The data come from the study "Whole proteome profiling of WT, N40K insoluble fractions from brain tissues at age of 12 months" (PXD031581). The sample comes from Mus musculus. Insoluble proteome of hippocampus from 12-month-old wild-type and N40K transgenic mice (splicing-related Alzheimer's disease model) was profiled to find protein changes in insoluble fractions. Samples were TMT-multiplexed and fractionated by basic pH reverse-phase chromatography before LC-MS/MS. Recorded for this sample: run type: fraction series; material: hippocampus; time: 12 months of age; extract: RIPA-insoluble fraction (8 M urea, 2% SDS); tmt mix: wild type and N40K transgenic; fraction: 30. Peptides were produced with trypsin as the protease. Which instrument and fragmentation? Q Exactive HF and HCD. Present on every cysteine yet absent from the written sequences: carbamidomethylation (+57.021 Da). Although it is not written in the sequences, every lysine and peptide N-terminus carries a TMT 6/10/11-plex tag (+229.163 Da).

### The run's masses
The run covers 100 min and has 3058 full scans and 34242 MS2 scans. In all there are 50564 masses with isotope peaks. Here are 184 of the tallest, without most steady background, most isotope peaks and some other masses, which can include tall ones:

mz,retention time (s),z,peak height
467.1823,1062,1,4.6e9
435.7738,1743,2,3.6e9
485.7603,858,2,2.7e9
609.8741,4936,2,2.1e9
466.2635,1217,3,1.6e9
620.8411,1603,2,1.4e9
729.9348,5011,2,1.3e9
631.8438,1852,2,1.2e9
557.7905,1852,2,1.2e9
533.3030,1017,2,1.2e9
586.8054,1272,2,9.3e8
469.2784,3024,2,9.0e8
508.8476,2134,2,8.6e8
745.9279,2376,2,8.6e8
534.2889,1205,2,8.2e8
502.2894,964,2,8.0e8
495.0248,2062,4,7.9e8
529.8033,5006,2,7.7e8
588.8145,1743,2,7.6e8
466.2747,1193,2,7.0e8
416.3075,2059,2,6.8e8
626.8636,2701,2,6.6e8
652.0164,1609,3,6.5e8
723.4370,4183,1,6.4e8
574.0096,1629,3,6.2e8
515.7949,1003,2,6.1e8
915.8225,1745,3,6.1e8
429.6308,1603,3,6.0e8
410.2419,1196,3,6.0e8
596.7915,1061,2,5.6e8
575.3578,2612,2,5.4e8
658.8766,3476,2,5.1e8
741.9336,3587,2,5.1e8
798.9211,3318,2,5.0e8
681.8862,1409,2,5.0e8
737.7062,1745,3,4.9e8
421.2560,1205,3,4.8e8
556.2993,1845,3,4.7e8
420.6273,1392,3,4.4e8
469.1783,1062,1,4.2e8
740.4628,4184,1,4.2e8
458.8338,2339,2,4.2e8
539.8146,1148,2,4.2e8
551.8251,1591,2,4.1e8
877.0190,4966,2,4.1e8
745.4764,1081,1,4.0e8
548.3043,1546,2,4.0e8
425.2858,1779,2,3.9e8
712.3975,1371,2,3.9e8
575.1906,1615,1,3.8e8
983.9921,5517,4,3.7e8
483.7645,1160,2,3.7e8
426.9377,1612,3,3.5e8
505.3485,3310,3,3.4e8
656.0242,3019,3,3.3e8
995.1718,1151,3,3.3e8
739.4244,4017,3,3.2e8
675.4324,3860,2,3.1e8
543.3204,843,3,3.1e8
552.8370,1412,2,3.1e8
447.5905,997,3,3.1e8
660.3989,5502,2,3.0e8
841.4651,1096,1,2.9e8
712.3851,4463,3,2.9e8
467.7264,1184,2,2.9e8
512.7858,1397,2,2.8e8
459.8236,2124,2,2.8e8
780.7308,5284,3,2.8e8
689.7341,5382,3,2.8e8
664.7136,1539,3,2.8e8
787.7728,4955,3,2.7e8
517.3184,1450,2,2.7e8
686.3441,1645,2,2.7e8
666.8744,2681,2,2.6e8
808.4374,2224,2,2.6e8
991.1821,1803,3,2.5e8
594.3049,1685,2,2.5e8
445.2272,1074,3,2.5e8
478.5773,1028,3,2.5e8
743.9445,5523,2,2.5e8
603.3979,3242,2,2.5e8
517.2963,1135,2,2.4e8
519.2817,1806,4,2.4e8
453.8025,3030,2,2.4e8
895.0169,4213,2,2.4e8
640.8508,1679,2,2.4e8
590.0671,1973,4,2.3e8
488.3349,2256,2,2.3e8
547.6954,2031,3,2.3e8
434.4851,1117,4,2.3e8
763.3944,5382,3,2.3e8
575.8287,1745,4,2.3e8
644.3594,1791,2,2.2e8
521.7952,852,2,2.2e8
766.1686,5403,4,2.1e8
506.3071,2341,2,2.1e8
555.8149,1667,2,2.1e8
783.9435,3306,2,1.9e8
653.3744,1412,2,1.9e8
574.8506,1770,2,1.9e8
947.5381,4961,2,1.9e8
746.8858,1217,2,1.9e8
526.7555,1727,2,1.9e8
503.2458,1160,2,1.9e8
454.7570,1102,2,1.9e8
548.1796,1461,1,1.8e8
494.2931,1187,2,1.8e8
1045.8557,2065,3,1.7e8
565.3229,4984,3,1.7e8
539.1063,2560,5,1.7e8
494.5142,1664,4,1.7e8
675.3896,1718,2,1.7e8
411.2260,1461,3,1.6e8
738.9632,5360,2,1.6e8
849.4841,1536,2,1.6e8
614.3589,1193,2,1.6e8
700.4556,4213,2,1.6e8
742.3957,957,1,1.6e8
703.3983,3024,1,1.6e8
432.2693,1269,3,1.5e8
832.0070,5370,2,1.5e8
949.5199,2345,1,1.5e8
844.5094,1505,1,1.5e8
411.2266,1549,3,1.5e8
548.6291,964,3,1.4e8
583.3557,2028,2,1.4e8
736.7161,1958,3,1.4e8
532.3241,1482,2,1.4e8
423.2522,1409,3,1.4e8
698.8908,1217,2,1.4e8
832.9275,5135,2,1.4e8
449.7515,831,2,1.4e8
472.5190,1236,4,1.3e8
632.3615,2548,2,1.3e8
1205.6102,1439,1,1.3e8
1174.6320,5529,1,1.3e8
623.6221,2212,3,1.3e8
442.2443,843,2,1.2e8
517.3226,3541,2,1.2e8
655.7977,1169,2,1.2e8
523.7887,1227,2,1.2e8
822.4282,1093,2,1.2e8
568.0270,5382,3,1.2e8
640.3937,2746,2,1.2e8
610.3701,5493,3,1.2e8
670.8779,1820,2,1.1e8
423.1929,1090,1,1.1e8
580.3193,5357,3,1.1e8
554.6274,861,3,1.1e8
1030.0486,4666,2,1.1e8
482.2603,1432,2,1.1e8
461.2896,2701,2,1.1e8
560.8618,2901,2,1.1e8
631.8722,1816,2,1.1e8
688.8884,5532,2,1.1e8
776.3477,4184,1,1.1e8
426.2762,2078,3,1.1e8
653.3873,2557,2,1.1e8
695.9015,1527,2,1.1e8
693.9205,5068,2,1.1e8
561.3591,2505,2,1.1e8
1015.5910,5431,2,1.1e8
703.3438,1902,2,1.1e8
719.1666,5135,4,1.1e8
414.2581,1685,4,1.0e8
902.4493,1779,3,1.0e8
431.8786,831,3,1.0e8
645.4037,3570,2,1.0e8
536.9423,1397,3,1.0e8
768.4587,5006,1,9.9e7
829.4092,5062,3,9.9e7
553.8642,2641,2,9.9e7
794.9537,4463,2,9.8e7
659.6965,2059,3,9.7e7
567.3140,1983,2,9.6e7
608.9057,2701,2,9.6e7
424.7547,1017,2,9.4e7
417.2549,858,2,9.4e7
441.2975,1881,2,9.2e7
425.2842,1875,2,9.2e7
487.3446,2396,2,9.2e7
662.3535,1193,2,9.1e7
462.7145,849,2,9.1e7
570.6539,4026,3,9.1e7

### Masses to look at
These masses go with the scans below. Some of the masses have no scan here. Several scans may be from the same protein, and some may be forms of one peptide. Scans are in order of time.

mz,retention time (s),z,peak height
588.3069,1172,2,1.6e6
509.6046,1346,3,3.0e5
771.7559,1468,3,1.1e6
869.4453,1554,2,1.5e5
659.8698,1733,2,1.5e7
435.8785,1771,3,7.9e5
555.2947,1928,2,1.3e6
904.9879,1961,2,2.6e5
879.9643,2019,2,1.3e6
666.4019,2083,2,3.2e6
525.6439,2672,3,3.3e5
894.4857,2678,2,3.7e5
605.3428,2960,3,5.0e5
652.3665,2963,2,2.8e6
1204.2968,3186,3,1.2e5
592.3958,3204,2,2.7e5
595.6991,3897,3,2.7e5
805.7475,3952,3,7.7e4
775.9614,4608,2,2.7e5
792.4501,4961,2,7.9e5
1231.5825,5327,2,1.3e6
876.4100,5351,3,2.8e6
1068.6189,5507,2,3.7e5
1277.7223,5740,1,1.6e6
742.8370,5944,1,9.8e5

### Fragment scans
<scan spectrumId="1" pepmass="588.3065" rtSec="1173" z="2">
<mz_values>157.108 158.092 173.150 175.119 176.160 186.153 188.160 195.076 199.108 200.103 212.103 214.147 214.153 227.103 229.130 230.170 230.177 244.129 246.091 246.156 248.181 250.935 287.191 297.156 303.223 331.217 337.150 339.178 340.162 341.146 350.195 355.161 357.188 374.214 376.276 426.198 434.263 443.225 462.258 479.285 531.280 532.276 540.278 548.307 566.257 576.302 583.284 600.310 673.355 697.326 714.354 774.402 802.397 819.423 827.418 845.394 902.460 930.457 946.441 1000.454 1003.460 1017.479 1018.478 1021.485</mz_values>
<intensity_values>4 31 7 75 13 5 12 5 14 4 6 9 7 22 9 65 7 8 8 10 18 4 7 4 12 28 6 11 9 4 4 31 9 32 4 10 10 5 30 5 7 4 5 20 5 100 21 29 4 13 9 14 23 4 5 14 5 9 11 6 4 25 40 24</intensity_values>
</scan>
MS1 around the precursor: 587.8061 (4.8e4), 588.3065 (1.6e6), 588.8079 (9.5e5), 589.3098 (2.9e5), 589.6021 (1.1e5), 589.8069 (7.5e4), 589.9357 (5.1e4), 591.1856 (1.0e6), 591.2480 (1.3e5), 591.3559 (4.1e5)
Matched peaks: y1 +R 175.119, y2 +A 246.156, y3 +Q 374.214, y5 +PE 600.310, y6 +N 714.354, y7 +M 845.394, b1 +T 331.217, b2 +M 462.258, b3 +N 576.302, b4 +P 673.355, b5 +E 802.397, b6 +Q 930.457, y1-H2O 157.108, y1-NH3 158.092, y2-NH3 229.130, y3-NH3 357.188, y5-NH3 583.284, y6-NH3 697.326, a1 303.223, a2 434.263, a3 548.307, a5 774.402, a6 902.460, int PE-CO 199.108, int QA 200.103, int NP 212.103, int PE 227.103, int MN 246.091, int PEQ-H2O 337.150, int NPE 341.146, int PEQ 355.161, int PEQA 426.198, cleaved tag 230.170
Top hit: TMNPEQAR
Confidence in the match: almost certain, 99%

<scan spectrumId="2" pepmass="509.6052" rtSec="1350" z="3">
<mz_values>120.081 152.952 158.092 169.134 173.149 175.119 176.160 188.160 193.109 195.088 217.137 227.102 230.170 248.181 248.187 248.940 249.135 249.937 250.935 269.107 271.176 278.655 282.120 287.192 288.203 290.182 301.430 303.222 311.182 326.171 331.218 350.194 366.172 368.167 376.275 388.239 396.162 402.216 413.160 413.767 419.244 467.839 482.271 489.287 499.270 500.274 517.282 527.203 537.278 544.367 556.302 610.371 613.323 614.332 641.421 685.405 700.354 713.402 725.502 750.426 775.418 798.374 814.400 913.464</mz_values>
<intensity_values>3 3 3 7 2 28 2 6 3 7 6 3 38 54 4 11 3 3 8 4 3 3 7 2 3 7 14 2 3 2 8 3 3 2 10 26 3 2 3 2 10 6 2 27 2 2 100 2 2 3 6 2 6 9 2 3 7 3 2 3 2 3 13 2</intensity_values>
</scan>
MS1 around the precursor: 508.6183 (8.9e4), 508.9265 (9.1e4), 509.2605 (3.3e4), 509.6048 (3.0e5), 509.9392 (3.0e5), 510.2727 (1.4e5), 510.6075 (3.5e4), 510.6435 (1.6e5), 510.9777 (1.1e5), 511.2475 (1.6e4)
Matched peaks: y1 +R 175.119, y2 +I 288.203, y3 +M 419.244, y4 +H 556.302, y4++ 278.655, y5 +G 613.323, y6 +S 700.354, y7 +N 814.400, y8 +V 913.464, b1 +T 331.218, b2 +G 388.239, b3 +E 517.282, b4 +P 614.332, b5 +V 713.402, y1-NH3 158.092, y2-NH3 271.176, y3-NH3 402.216, b3-H2O 499.270, a1 303.222, a3 489.287, a5 685.405, int GH 195.088, int EP 227.102, int HM 269.107, int SGH 282.120, int EPV 326.171, int NSGH 396.162, int SGHM 413.160, cleaved tag 230.170
Top hit: TGEPVNSGHMIR
Confidence in the match: almost certain, 99%

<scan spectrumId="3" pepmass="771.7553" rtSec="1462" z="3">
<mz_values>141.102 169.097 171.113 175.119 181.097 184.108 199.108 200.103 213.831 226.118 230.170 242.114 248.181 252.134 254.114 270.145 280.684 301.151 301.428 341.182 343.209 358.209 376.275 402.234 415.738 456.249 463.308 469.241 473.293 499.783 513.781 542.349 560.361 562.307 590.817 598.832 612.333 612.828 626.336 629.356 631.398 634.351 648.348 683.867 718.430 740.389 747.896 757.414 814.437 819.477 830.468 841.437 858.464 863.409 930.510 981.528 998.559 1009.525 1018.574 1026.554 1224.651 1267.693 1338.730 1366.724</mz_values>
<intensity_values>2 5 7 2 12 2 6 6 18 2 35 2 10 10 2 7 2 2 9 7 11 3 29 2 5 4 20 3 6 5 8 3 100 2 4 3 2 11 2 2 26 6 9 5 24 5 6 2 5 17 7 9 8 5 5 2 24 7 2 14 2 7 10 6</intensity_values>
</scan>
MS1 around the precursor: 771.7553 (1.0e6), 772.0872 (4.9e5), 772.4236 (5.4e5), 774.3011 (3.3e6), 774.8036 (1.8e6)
Matched peaks: y1 +K 376.275, y2 +S 463.308, y3 +P 560.361, y3++ 280.684, y4 +A 631.398, y5 +S 718.430, y6 +T 819.477, y8 +AQ 1018.574, b3 +ERN 629.356, b4 +Q 757.414, b5 +T 858.464, b7 +PA 1026.554, b7++ 513.781, b8++ +P 562.307, b9 +T 1224.651, b9++ 612.828, b10++ +A 648.348, b11 +A 1366.724, b11++ 683.867, b12++ +Q 747.896, y3-H2O 542.349, y7-NH3 930.510, b3-NH3 612.333, b4-NH3 740.389, b5-NH3 841.437, b7-NH3 1009.525, a5 830.468, a7 998.559, a11 1338.730, int PA-CO 141.102, int PA 169.097, int TP-CO 171.113, int TP-H2O 181.097, int TP 199.108, int AQ 200.103, int TPA-H2O 252.134, int TPA 270.145, int AQT 301.151, int APTA 341.182, int PTAAQ 469.241, cleaved tag 230.170
Top hit: ERNQTPAPTAAQTSAPSK
Confidence in the match: almost certain, 99%

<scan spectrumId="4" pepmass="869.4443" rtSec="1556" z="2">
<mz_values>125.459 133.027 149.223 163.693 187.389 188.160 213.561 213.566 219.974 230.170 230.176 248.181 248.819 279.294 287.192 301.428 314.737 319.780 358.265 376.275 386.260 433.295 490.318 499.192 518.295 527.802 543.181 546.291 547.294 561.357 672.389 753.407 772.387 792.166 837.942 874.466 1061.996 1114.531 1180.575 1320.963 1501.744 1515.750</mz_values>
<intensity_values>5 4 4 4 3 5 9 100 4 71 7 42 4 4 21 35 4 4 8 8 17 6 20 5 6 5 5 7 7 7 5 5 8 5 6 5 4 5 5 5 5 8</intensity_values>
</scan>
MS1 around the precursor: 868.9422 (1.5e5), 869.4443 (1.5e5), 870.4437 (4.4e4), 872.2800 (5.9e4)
Matched peaks: y1 +K 376.275, y2 +G 433.295, y3 +G 490.318, y4 +A 561.357, b1 +G 287.192, b2 +V 386.260, b3 +C 546.291, b5 +PE 772.387, y5-NH3 672.389, a2 358.265, a3 518.295, cleaved tag 230.170, b3 M+1 547.294
Top hit: GVCPEM[+15.9949]EQAGGK selected as M+1
Confidence in the match: almost certain, 98%

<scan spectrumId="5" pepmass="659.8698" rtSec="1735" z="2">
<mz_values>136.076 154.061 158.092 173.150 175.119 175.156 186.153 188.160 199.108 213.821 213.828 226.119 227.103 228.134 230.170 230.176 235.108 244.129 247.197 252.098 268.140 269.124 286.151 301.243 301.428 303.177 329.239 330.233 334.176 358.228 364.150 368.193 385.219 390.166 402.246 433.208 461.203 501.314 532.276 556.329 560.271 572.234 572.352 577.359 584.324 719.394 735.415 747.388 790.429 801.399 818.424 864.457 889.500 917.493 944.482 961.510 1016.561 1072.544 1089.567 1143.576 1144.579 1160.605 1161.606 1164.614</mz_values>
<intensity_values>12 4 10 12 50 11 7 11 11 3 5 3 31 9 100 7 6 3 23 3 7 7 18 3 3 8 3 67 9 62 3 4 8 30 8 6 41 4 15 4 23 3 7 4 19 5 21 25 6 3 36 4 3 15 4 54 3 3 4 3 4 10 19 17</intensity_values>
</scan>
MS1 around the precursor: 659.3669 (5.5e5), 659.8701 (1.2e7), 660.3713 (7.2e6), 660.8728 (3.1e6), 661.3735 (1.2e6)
Matched peaks: y1 +R 175.119, y2 +Q 303.177, y3 +V 402.246, y4 +V 501.314, y5 +A 572.352, y6 +Y 735.415, y7 +E 864.457, y8 +P 961.510, b1 +Q 358.228, b3 +PE 584.324, b4 +Y 747.388, b5 +A 818.424, b6 +V 917.493, b7 +V 1016.561, y1-NH3 158.092, y2-NH3 286.151, y3-NH3 385.219, y8-NH3 944.482, b5-NH3 801.399, a1 330.233, a3 556.329, a4 719.394, a5 790.429, a6 889.500, int PE-CO 199.108, int PE 227.103, int VQ 228.134, int YA 235.108, int YAV 334.176, int EYA 364.150, int PEY 390.166, int PEYA 461.203, int PEYAV 560.271, Imm-Y 136.076, cleaved tag 230.170
Top hit: QPEYAVVQR
Confidence in the match: almost certain, 99%

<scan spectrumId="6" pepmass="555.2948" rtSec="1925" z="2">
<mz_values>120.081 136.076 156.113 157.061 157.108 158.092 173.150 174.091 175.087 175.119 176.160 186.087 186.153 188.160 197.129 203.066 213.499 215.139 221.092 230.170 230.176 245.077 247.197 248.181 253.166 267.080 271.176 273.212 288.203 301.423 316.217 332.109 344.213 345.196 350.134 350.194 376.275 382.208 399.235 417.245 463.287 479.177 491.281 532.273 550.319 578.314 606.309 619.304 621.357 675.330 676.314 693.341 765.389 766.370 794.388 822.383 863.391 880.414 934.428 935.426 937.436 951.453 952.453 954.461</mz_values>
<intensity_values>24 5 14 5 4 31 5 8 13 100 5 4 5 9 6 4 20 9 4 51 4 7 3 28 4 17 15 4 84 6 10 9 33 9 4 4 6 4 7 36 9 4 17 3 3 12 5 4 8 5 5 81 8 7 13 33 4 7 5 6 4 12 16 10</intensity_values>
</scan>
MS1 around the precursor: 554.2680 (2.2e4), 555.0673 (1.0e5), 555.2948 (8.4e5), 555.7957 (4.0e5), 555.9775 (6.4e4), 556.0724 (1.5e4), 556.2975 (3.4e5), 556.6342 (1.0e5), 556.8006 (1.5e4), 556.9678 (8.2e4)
Matched peaks: y1 +R 175.119, y2 +I 288.203, y3 +E 417.245, y4 +D 532.273, y5 +S 619.304, y6 +F 766.370, b1 +N 344.213, b2 +F 491.281, b3 +S 578.314, b4 +D 693.341, b5 +E 822.383, y1-H2O 157.108, y1-NH3 158.092, y2-NH3 271.176, y3-H2O 399.235, b4-H2O 675.330, b4-NH3 676.314, a1 316.217, a2 463.287, a3 550.319, a5 794.388, int SD 203.066, int DE 245.077, int SDE 332.109, int FSD 350.134, int FSDE 479.177, Imm-F 120.081, cleaved tag 230.170
Top hit: NFSDEIR
Confidence in the match: almost certain, 99%

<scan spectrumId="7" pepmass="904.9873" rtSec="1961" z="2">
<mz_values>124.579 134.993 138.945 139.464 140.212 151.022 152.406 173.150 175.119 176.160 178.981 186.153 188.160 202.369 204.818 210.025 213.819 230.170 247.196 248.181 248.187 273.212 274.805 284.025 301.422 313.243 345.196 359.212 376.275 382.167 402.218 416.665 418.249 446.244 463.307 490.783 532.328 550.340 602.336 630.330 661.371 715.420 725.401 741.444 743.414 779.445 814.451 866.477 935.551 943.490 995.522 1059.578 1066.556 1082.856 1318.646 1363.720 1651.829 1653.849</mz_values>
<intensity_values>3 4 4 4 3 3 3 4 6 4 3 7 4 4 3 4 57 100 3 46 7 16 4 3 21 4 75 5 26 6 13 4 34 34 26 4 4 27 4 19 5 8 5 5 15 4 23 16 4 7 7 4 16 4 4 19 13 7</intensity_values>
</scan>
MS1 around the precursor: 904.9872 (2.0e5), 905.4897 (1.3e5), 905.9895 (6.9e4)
Matched peaks: y1 +K 376.275, y2 +S 463.307, y3 +S 550.340, y5 +TQ 779.445, y6 +S 866.477, y7 +E 995.522, y8 +A 1066.556, y11 +PSL 1363.720, b1 +D 345.196, b2 +T 446.244, b4 +PS 630.330, b5 +L 743.414, b6 +A 814.451, b7 +E 943.490, y3-H2O 532.328, y4-NH3 661.371, b5-H2O 725.401, a2 418.249, a4 602.336, a5 715.420, cleaved tag 230.170
Top hit: DTPSLAESTQSSK
Confidence in the match: almost certain, 99%

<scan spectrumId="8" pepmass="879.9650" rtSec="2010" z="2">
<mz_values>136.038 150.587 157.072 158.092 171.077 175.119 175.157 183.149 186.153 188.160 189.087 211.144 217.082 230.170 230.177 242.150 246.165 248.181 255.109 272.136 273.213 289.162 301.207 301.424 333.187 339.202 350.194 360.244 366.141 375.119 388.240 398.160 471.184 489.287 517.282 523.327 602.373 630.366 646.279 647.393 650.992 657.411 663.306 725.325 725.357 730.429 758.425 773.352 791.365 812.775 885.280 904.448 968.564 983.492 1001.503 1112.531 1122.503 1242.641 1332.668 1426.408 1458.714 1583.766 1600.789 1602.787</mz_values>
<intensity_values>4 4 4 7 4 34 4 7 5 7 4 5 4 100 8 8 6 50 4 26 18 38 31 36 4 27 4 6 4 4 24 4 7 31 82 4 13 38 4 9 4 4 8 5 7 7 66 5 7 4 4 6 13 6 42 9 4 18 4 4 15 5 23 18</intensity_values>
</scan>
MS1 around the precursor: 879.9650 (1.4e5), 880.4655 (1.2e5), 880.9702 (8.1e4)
Matched peaks: y1 +R 175.119, y2 +N 289.162, y6 663.306, y7 +Q 791.365, y8 +L 904.448, y9 +P 1001.503, y11 +IQ 1242.641, y13 +SE 1458.714, b1 +A 301.207, b2 +S 388.240, b3 +E 517.282, b4 +I 630.366, b5 +Q 758.425, b7 +PL 968.564, y1-NH3 158.092, y2-NH3 272.136, y6-NH3 646.279, y7-H2O 773.352, y9-H2O 983.492, y10-NH3 1112.531, a1 273.213, a2 360.244, a3 489.287, a4 602.373, a5 730.429, int TS-H2O 171.077, int PL-CO 183.149, int TS 189.087, int PL 211.144, int SE 217.082, int IQ 242.150, int IQP 339.202, cleaved tag 230.170
Top hit: ASEIQPLQGTSENR
Confidence in the match: almost certain, 99%

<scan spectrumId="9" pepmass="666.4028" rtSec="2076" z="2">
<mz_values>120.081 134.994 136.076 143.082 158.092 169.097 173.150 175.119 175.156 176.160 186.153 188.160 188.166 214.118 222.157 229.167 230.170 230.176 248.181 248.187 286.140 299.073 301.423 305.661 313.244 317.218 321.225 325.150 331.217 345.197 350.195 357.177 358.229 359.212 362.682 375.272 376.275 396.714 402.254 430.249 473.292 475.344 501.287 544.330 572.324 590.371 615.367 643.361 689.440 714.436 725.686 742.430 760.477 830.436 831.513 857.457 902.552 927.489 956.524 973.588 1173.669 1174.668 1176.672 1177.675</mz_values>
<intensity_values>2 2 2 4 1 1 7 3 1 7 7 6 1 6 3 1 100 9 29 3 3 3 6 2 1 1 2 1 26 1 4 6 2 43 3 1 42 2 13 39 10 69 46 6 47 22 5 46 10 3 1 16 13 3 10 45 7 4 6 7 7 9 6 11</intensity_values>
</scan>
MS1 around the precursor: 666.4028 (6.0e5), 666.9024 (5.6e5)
Matched peaks: y1 +K 376.275, y2 +V 475.344, y3 +D 590.371, y4 +V 689.440, y5 +A 760.477, y6 +A 831.513, y7 +A 902.552, y8 +A 973.588, b1 +E 359.212, b2 +A 430.249, b3 +A 501.287, b4 +A 572.324, b5 +A 643.361, b6 +V 742.430, b7 +D 857.457, b8 +V 956.524, a1 331.217, a2 402.254, a3 473.292, a4 544.330, a5 615.367, a6 714.436, int AA 143.082, int AAA 214.118, int AVD 286.140, int AAVD 357.177, cleaved tag 230.170
Top hit: EAAAAVDVK
Confidence in the match: almost certain, 99%

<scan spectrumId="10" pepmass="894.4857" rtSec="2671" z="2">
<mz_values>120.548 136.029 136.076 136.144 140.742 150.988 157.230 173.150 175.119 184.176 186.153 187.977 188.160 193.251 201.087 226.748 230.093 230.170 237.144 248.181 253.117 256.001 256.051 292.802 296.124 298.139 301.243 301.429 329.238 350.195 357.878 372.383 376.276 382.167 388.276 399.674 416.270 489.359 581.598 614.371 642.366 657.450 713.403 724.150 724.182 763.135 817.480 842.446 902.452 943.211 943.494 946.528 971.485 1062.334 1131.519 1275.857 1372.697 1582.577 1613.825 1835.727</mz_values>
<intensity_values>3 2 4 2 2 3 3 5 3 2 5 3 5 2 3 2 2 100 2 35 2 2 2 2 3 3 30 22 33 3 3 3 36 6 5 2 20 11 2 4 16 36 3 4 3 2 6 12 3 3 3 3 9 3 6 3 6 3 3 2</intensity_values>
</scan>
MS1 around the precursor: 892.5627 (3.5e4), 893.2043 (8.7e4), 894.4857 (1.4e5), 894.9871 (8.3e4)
Matched peaks: y1 +K 376.276, y2 +L 489.359, y4 +PA 657.450, y5 +C 817.480, y6 +E 946.528, y10 1372.697, b1 +V 329.238, b2 +S 416.270, b4 +PE 642.366, b5 +A 713.403, b6 +E 842.446, b7 +E 971.485, b8 +C 1131.519, a1 301.243, a2 388.276, a4 614.371, a7 943.494, int EA 201.087, int PEA 298.139, cleaved tag 230.170
Top hit: VSPEAEECPALK
Confidence in the match: almost certain, 99%

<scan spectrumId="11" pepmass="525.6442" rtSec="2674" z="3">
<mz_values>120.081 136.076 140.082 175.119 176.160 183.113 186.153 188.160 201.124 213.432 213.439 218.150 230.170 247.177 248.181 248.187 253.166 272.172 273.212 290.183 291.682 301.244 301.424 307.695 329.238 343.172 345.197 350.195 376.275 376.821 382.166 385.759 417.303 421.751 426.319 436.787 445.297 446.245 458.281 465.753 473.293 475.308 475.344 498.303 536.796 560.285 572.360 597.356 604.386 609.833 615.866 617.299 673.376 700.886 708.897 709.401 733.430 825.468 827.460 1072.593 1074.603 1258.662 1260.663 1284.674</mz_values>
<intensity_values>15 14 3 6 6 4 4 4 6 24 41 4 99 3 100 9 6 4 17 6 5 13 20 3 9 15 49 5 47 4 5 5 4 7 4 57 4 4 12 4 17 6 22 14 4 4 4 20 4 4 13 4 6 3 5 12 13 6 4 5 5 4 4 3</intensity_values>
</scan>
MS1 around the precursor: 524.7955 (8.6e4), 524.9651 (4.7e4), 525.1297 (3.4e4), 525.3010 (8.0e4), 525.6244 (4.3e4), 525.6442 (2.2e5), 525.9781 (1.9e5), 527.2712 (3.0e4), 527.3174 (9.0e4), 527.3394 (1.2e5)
Matched peaks: y1 +K 376.275, y2 +V 475.344, y3 +E 604.386, y4 +E 733.430, y8++ 615.866, b1 +D 345.197, b2 +I 458.281, b3++ +R 307.695, b5++ +ID 421.751, b3-NH3 597.356, b5-NH3 825.468, int IRID 498.303, cleaved tag 230.170
Top hit: DIRIDEEVK
Confidence in the match: almost certain, 99%

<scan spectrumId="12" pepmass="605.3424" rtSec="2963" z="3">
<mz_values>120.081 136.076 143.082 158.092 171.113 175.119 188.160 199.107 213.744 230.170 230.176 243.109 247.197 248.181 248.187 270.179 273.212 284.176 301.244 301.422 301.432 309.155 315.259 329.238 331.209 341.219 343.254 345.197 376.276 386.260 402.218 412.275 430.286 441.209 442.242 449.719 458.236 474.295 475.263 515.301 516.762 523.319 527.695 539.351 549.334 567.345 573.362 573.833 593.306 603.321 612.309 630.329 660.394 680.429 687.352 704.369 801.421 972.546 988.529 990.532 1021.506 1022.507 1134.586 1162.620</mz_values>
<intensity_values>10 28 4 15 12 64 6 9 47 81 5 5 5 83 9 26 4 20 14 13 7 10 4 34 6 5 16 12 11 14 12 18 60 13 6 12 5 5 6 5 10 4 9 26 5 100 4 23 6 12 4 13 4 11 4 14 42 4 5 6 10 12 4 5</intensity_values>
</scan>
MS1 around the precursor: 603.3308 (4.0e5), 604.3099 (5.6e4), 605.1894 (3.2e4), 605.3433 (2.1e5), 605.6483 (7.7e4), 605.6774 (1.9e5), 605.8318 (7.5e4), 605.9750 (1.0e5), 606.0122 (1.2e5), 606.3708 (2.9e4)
Matched peaks: y1 +R 175.119, y4 +NVS 475.263, y5 +Q 603.321, y6 +T 704.369, y7 +P 801.421, y9 +GY 1021.506, y10 +L 1134.586, b1 +V 329.238, b2 +T 430.286, b3 +H 567.345, b3++ 284.176, b4 +L 680.429, y1-NH3 158.092, y4-NH3 458.236, b2-H2O 412.275, b3-H2O 549.334, a1 301.244, a3 539.351, int LG 171.113, int PT 199.107, int QN 243.109, int PTQN 441.209, Imm-Y 136.076, cleaved tag 230.170, y9 M+1 1022.507
Top hit: VTHLLGYPTQNVSR
Confidence in the match: almost certain, 99%

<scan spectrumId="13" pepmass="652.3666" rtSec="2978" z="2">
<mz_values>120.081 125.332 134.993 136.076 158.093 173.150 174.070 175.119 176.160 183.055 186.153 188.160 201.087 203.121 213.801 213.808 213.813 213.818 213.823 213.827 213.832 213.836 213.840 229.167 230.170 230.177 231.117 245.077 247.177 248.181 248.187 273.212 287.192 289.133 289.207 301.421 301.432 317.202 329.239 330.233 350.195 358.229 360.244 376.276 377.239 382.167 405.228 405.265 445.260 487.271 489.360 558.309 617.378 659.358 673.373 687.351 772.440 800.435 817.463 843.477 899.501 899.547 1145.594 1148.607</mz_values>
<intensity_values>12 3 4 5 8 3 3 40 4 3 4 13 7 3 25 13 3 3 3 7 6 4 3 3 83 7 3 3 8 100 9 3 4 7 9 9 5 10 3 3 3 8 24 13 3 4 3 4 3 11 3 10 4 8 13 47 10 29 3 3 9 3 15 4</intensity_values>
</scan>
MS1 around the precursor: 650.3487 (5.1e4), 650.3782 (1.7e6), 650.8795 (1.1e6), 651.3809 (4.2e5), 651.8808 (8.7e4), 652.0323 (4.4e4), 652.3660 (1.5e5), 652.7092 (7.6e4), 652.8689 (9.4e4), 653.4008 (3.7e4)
Matched peaks: y1 +R 175.119, y3 +VM 405.228, y5 +LV 617.378, y7 +AE 817.463, b1 +G 287.192, b2 +A 358.229, b3 +E 487.271, b4 +A 558.309, b5 +E 687.351, b6 +L 800.435, b7 +V 899.501, y1-NH3 158.093, y2-NH3 289.133, a2 330.233, a5 659.358, a6 772.440, cleaved tag 230.170
Top hit: GAEAELVVMR
Confidence in the match: almost certain, 99%

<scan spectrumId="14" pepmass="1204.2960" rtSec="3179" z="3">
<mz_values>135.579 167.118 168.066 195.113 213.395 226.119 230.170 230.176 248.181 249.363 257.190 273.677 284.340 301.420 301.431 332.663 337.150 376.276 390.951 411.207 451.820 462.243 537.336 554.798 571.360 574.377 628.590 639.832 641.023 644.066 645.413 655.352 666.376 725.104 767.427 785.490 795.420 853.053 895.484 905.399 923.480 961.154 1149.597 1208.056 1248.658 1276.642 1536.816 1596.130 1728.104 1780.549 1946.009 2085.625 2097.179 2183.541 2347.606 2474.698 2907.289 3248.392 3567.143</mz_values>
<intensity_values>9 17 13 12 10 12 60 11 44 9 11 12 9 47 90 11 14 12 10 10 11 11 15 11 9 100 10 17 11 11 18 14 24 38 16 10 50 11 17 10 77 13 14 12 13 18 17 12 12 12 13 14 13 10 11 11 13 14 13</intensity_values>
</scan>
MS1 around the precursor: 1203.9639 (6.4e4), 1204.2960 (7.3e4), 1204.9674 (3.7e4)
Matched peaks: y1 +K 376.276, y3 +PT 574.377, y4 +A 645.413, b3 +GLH 537.336, b4 +E 666.376, b5 +E 795.420, b6 +Q 923.480, b6++ 462.243, b9 +PQQ 1276.642, a5 767.427, a6 895.484, a9 1248.658, cleaved tag 230.170
Top hit: GLHEEQPQQPPPPPPQSPEEGTTYIAPTK selected as M+2
Confidence in the match: highly likely, 85%
Runners-up: other [less likely, 15%]

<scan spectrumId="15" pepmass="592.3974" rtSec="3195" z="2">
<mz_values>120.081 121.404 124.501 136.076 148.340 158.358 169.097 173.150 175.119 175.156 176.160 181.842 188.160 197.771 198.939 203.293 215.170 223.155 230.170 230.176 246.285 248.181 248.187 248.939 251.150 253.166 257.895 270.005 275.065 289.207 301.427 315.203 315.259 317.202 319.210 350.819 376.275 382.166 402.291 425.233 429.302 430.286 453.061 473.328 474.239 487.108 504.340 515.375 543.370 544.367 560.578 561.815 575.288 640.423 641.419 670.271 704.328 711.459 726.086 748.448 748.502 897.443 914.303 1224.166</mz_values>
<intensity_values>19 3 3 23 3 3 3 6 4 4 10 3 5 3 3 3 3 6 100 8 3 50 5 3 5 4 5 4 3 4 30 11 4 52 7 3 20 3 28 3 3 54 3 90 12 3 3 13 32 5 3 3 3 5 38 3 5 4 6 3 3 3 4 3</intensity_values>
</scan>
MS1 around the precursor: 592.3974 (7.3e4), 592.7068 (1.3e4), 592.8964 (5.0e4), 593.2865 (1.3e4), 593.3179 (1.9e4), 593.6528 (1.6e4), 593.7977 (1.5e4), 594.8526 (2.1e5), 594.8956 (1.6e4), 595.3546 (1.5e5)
Matched peaks: y1 +K 376.275, y2 +P 473.328, y3 +A 544.367, y4 +P 641.419, b1 +S 317.202, b2 +L 430.286, b3 +L 543.370, b4 +P 640.423, b5 +A 711.459, a1 289.207, a2 402.291, a3 515.375, int PA 169.097, cleaved tag 230.170
Top hit: SLLPAPK
Confidence in the match: almost certain, 99%

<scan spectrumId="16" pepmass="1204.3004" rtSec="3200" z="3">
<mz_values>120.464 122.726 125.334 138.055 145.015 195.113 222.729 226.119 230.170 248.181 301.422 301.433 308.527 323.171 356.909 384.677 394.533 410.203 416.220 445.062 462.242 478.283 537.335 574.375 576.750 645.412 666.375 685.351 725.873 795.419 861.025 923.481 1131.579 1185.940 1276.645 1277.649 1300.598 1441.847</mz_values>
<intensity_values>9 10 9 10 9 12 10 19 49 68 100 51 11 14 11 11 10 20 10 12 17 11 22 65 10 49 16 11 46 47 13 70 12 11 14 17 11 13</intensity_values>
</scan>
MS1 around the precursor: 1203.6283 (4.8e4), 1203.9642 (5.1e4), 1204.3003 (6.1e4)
Matched peaks: y3 +PTK 574.375, y4 +A 645.412, b3 +GLH 537.335, b4 +E 666.375, b5 +E 795.419, b6 +Q 923.481, b6++ 462.242, b9 +PQQ 1276.645, int QPP 323.171, int PPQS 410.203, cleaved tag 230.170, b9 M+1 1277.649
Top hit: GLHEEQPQQPPPPPPQSPEEGTTYIAPTK selected as M+2
Confidence in the match: highly likely, 90%

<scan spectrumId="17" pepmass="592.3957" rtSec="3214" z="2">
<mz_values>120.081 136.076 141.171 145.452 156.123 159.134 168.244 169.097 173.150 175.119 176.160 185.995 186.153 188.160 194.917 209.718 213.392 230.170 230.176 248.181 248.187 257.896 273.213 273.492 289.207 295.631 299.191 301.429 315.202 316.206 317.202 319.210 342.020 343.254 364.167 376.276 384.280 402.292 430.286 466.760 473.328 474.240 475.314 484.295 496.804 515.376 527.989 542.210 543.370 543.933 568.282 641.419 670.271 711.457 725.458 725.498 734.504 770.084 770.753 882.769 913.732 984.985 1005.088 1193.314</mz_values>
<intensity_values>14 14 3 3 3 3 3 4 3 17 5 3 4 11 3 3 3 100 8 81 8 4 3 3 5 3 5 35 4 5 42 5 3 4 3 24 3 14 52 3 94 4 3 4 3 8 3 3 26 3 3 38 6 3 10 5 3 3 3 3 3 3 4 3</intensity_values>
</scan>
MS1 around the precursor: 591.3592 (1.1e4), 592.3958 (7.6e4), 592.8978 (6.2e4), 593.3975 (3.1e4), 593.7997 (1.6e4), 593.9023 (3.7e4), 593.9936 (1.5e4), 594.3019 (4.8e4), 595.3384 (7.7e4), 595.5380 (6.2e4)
The same precursor as scan 15 and at about the same time. The peaks in common include that scan's b1, b2, b3, b5, y1, y2 and y4.
Matched peaks: y1 +K 376.276, y2 +P 473.328, y4 +PA 641.419, b1 +S 317.202, b2 +L 430.286, b3 +L 543.370, b5 +PA 711.457, a1 289.207, a2 402.292, a3 515.376, int PA 169.097, cleaved tag 230.170
Top hit: SLLPAPK
Confidence in the match: highly likely, 85%
Runners-up: other [less likely, 15%]

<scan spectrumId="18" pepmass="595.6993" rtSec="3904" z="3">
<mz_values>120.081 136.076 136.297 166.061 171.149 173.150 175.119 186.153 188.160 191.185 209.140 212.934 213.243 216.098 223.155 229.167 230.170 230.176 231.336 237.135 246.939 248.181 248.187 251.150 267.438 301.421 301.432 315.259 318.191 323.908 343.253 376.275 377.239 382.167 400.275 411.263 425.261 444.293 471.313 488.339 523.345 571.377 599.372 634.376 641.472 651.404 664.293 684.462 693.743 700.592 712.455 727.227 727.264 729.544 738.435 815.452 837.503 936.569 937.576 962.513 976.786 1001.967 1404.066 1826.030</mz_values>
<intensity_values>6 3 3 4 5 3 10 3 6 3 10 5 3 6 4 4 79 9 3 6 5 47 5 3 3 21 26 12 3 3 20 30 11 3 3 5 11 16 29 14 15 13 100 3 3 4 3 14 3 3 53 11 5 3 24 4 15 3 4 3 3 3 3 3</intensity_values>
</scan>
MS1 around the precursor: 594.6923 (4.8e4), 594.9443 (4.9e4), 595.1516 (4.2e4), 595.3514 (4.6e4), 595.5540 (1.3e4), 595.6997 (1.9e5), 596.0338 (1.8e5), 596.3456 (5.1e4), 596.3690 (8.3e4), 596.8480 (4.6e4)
Matched peaks: y1 +K 376.275, y2 +F 523.345, y3 +Q 651.404, y4 +S 738.435, y5 +V 837.503, y6 +V 936.569, b1 +I 343.253, b2 +Q 471.313, b3 +Q 599.372, b4 +I 712.455, b5++ +H 425.261, y3-NH3 634.376, a1 315.259, a3 571.377, a4 684.462, int HV-CO 209.140, int SQ 216.098, int IH-CO 223.155, int HV 237.135, int IH 251.150, Imm-F 120.081, cleaved tag 230.170
Top hit: IQQIHVVSQFK
Confidence in the match: almost certain, 99%

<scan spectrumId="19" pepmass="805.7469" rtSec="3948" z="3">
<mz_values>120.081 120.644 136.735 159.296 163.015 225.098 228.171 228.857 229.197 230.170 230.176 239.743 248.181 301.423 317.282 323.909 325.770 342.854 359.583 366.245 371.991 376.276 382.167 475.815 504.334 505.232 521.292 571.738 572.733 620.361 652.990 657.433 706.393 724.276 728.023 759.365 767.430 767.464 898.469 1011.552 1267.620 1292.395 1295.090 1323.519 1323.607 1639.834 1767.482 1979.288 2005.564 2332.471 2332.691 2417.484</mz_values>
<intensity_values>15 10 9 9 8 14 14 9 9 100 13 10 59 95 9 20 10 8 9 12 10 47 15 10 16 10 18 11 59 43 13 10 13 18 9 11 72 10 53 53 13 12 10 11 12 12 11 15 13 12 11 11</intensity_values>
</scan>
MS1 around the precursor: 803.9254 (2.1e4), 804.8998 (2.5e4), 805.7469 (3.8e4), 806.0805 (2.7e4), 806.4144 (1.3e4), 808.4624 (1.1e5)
Matched peaks: y1 +K 376.276, y2 +Q 504.334, y4 +SD 706.393, y9 1267.620, b2 +YQ 521.292, b3 +V 620.361, b4 +F 767.430, b5 +M 898.469, b6 +L 1011.552, Imm-F 120.081, cleaved tag 230.170
Top hit: YQVFMLHSNMQTSDQK
Confidence in the match: almost certain, 99%

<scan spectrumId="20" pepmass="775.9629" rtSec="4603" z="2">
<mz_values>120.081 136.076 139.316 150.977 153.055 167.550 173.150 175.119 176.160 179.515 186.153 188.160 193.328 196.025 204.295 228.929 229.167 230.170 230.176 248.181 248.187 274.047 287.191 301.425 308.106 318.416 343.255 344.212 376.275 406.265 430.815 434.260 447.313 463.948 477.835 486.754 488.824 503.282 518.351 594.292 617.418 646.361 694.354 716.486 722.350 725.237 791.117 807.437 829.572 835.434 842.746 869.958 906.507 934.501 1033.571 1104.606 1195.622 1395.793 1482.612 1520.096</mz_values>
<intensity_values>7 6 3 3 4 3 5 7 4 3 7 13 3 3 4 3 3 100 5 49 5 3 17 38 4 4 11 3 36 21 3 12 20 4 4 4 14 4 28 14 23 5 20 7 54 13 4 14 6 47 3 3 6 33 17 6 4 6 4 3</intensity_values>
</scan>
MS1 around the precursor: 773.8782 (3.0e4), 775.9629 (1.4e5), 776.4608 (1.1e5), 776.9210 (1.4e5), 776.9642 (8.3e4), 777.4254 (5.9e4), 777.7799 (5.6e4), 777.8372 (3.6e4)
Matched peaks: y1 +K 376.275, y2 +A 447.313, y3 +A 518.351, y4 +V 617.418, y5 +V 716.486, y6 +L 829.572, b1 +G 287.191, b2 +F 434.260, b3 +C 594.292, b4 +Q 722.350, b5 +L 835.434, b6 +V 934.501, b7 +V 1033.571, b8 +A 1104.606, a2 406.265, a4 694.354, a5 807.437, a6 906.507, int FC 308.106, Imm-F 120.081, cleaved tag 230.170
Top hit: GFCQLVVAAK
Confidence in the match: almost certain, 99%

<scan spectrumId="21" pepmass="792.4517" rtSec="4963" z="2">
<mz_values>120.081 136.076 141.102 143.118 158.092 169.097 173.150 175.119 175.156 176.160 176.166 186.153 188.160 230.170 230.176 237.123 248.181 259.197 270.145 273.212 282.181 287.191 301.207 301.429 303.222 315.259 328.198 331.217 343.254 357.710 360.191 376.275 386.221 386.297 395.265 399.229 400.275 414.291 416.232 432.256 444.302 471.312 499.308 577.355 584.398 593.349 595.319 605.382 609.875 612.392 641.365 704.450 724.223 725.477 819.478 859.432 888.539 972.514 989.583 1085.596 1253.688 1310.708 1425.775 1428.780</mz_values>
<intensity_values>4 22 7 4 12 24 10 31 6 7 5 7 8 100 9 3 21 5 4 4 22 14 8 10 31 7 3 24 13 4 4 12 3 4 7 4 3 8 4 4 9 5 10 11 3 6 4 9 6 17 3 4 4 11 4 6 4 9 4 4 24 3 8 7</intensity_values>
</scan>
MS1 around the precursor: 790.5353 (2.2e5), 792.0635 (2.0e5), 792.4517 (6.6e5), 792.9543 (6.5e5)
Matched peaks: y1 +R 175.119, y4 +SGL 432.256, y5 +Y 595.319, y7 +YT 859.432, y8 +L 972.514, y9 +I 1085.596, y11 +PA 1253.688, b1 +T 331.217, b3 +PA 499.308, b4 +I 612.392, b5 +L 725.477, b6 +Y 888.539, b7 +T 989.583, y1-NH3 158.092, y3-NH3 328.198, a1 303.222, a2 400.275, a3 471.312, a4 584.398, int PAI 282.181, int PAIL 395.265, Imm-Y 136.076, cleaved tag 230.170
Top hit: TPAILYTYSGLR
Confidence in the match: almost certain, 99%

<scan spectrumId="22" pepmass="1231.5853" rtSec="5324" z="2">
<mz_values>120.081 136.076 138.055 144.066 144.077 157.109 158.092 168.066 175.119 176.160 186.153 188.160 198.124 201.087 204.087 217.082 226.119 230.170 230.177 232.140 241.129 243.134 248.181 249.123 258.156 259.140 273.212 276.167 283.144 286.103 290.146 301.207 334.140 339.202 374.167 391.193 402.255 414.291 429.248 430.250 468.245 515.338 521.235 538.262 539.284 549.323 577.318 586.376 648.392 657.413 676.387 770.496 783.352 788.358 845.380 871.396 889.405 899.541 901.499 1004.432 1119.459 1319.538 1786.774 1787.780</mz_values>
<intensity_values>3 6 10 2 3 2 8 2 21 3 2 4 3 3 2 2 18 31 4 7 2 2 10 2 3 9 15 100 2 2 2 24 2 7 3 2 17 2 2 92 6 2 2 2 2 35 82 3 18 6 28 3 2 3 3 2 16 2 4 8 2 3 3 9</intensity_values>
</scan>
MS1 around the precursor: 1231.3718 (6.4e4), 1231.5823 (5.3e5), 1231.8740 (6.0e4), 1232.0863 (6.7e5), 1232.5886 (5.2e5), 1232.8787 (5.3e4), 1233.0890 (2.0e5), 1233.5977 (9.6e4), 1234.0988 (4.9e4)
Matched peaks: y1 +R 175.119, y2 +T 276.167, y3 +D 391.193, y4 +F 538.262, y6 +SY 788.358, y7 +T 889.405, y8 +D 1004.432, y9 +D 1119.459, y11 +AE 1319.538, y15 1786.774, b1 +A 301.207, b2 +E 430.250, b3 +F 577.318, b4 +V 676.387, b6 +PQ 901.499, y1-H2O 157.109, y1-NH3 158.092, y2-H2O 258.156, y2-NH3 259.140, y3-NH3 374.167, y4-NH3 521.235, y7-H2O 871.396, a1 273.212, a2 402.255, a3 549.323, a4 648.392, int PQ-CO 198.124, int EA 201.087, int DT 217.082, int PQ 226.119, int LE 243.134, int PQL 339.202, int PQLE 468.245, int PQLEA 539.284, Imm-F 120.081, Imm-Y 136.076, cleaved tag 230.170
Top hit: AEFVPQLEAEDDTSYFDTR
Confidence in the match: almost certain, 99%

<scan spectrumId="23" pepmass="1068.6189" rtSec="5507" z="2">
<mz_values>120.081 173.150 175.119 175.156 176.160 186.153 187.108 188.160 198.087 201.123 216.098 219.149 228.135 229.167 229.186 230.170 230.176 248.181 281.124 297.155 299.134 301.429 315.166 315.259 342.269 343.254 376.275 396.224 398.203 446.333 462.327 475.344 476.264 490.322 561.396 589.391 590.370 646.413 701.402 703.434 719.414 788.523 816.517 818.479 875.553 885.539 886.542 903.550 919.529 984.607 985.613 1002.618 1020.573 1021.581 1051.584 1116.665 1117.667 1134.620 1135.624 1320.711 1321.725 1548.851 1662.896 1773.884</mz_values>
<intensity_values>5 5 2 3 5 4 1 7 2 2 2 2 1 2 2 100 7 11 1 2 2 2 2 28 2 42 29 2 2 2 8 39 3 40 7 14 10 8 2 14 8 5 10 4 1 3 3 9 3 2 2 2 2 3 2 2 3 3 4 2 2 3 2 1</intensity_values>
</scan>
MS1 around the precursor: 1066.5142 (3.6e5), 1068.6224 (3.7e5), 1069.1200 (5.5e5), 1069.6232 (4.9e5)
Matched peaks: y1 +K 376.275, y2 +V 475.344, y3 +D 590.370, y4 +E 719.414, y5 +V 818.479, y6 +T 919.529, y7 +T 1020.573, y8 +N 1134.620, y10 +SV 1320.711, b1 +I 343.254, b2 +F 490.322, b3 +V 589.391, b4 +G 646.413, b5 +G 703.434, b6 +L 816.517, b7 +S 903.550, b8 +V 1002.618, b9 +N 1116.665, y4-H2O 701.402, b7-H2O 885.539, b8-H2O 984.607, a1 315.259, a2 462.327, a3 561.396, a6 788.523, a7 875.553, int SV 187.108, int NT-H2O 198.087, int LS 201.123, int NT 216.098, int GGL 228.135, int VNT-H2O 297.155, int VNT 315.166, Imm-F 120.081, cleaved tag 230.170, b7-H2O M+1 886.542, b8-H2O M+1 985.613, y7 M+1 1021.581, b9 M+1 1117.667, y8 M+1 1135.624, y10 M+1 1321.725
Top hit: IFVGGLSVNTTVEDVK
Confidence in the match: almost certain, 99%

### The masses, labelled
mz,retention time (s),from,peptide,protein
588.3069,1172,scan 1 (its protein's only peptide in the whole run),TMNPEQAR,Grm7 (rests on one peptide)
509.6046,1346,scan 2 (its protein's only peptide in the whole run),TGEPVNSGHMIR,Plekha7 (rests on one peptide)
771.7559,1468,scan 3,ERNQTPAPTAAQTSAPSK,Dip2b
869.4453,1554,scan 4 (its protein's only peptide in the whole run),GVCPEM[+15.9949]EQAGGK selected as M+1,Grm7 (rests on one peptide)
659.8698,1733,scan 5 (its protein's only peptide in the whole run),QPEYAVVQR,Nrcam (rests on one peptide)
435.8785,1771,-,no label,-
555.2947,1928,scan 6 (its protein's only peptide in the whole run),NFSDEIR,Nup93 (rests on one peptide)
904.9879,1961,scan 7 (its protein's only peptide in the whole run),DTPSLAESTQSSK,Osbpl7 (rests on one peptide)
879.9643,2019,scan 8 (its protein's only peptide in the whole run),ASEIQPLQGTSENR,Mfsd6 (or a close relative) (rests on one peptide)
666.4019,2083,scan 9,EAAAAVDVK,Dip2b
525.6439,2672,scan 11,DIRIDEEVK,Ythdc2
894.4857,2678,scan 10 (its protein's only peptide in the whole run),VSPEAEECPALK,Wwc1 (rests on one peptide)
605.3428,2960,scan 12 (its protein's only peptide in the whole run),VTHLLGYPTQNVSR,Vsig8 (rests on one peptide)
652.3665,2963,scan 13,GAEAELVVMR,Mast3
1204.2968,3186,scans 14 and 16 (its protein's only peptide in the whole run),GLHEEQPQQPPPPPPQSPEEGTTYIAPTK selected as M+2,Nr3c2 (rests on one peptide)
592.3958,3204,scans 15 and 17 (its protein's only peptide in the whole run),SLLPAPK,Mtus2 (rests on one peptide)
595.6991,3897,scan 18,IQQIHVVSQFK,Vps39
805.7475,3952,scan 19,YQVFMLHSNMQTSDQK,Ythdc2
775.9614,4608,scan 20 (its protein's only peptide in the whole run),GFCQLVVAAK,Slc12a6 (rests on one peptide)
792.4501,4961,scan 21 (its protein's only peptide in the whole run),TPAILYTYSGLR,Cpsf7 (rests on one peptide)
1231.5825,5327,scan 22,AEFVPQLEAEDDTSYFDTR,Mast3
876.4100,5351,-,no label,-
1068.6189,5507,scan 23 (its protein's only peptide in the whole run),IFVGGLSVNTTVEDVK,Msi1 (rests on one peptide)
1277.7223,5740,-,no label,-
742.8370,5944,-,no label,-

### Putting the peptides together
- Scans 1 and 4: 2 peptides of Metabotropic glutamate receptor 7 (Grm7, Q68ED2). These scans cover residues 435-446 and 737-744 of its 915 residues.
- Scans 3 and 9: 2 peptides of Disco-interacting protein 2 homolog B (Dip2b, Q3UH60). These scans cover residues 66-83 and 1115-1123 of its 1574 residues.
- Scans 11 and 19: 2 peptides of 3'-5' RNA helicase YTHDC2 (Ythdc2, B2RR83). These scans cover residues 53-61 and 671-686 of its 1445 residues.
- Scans 13 and 22: 2 peptides of Microtubule-associated serine/threonine-protein kinase 3 (Mast3, Q3U214). These scans cover residues 675-693 and 1259-1268 of its 1321 residues.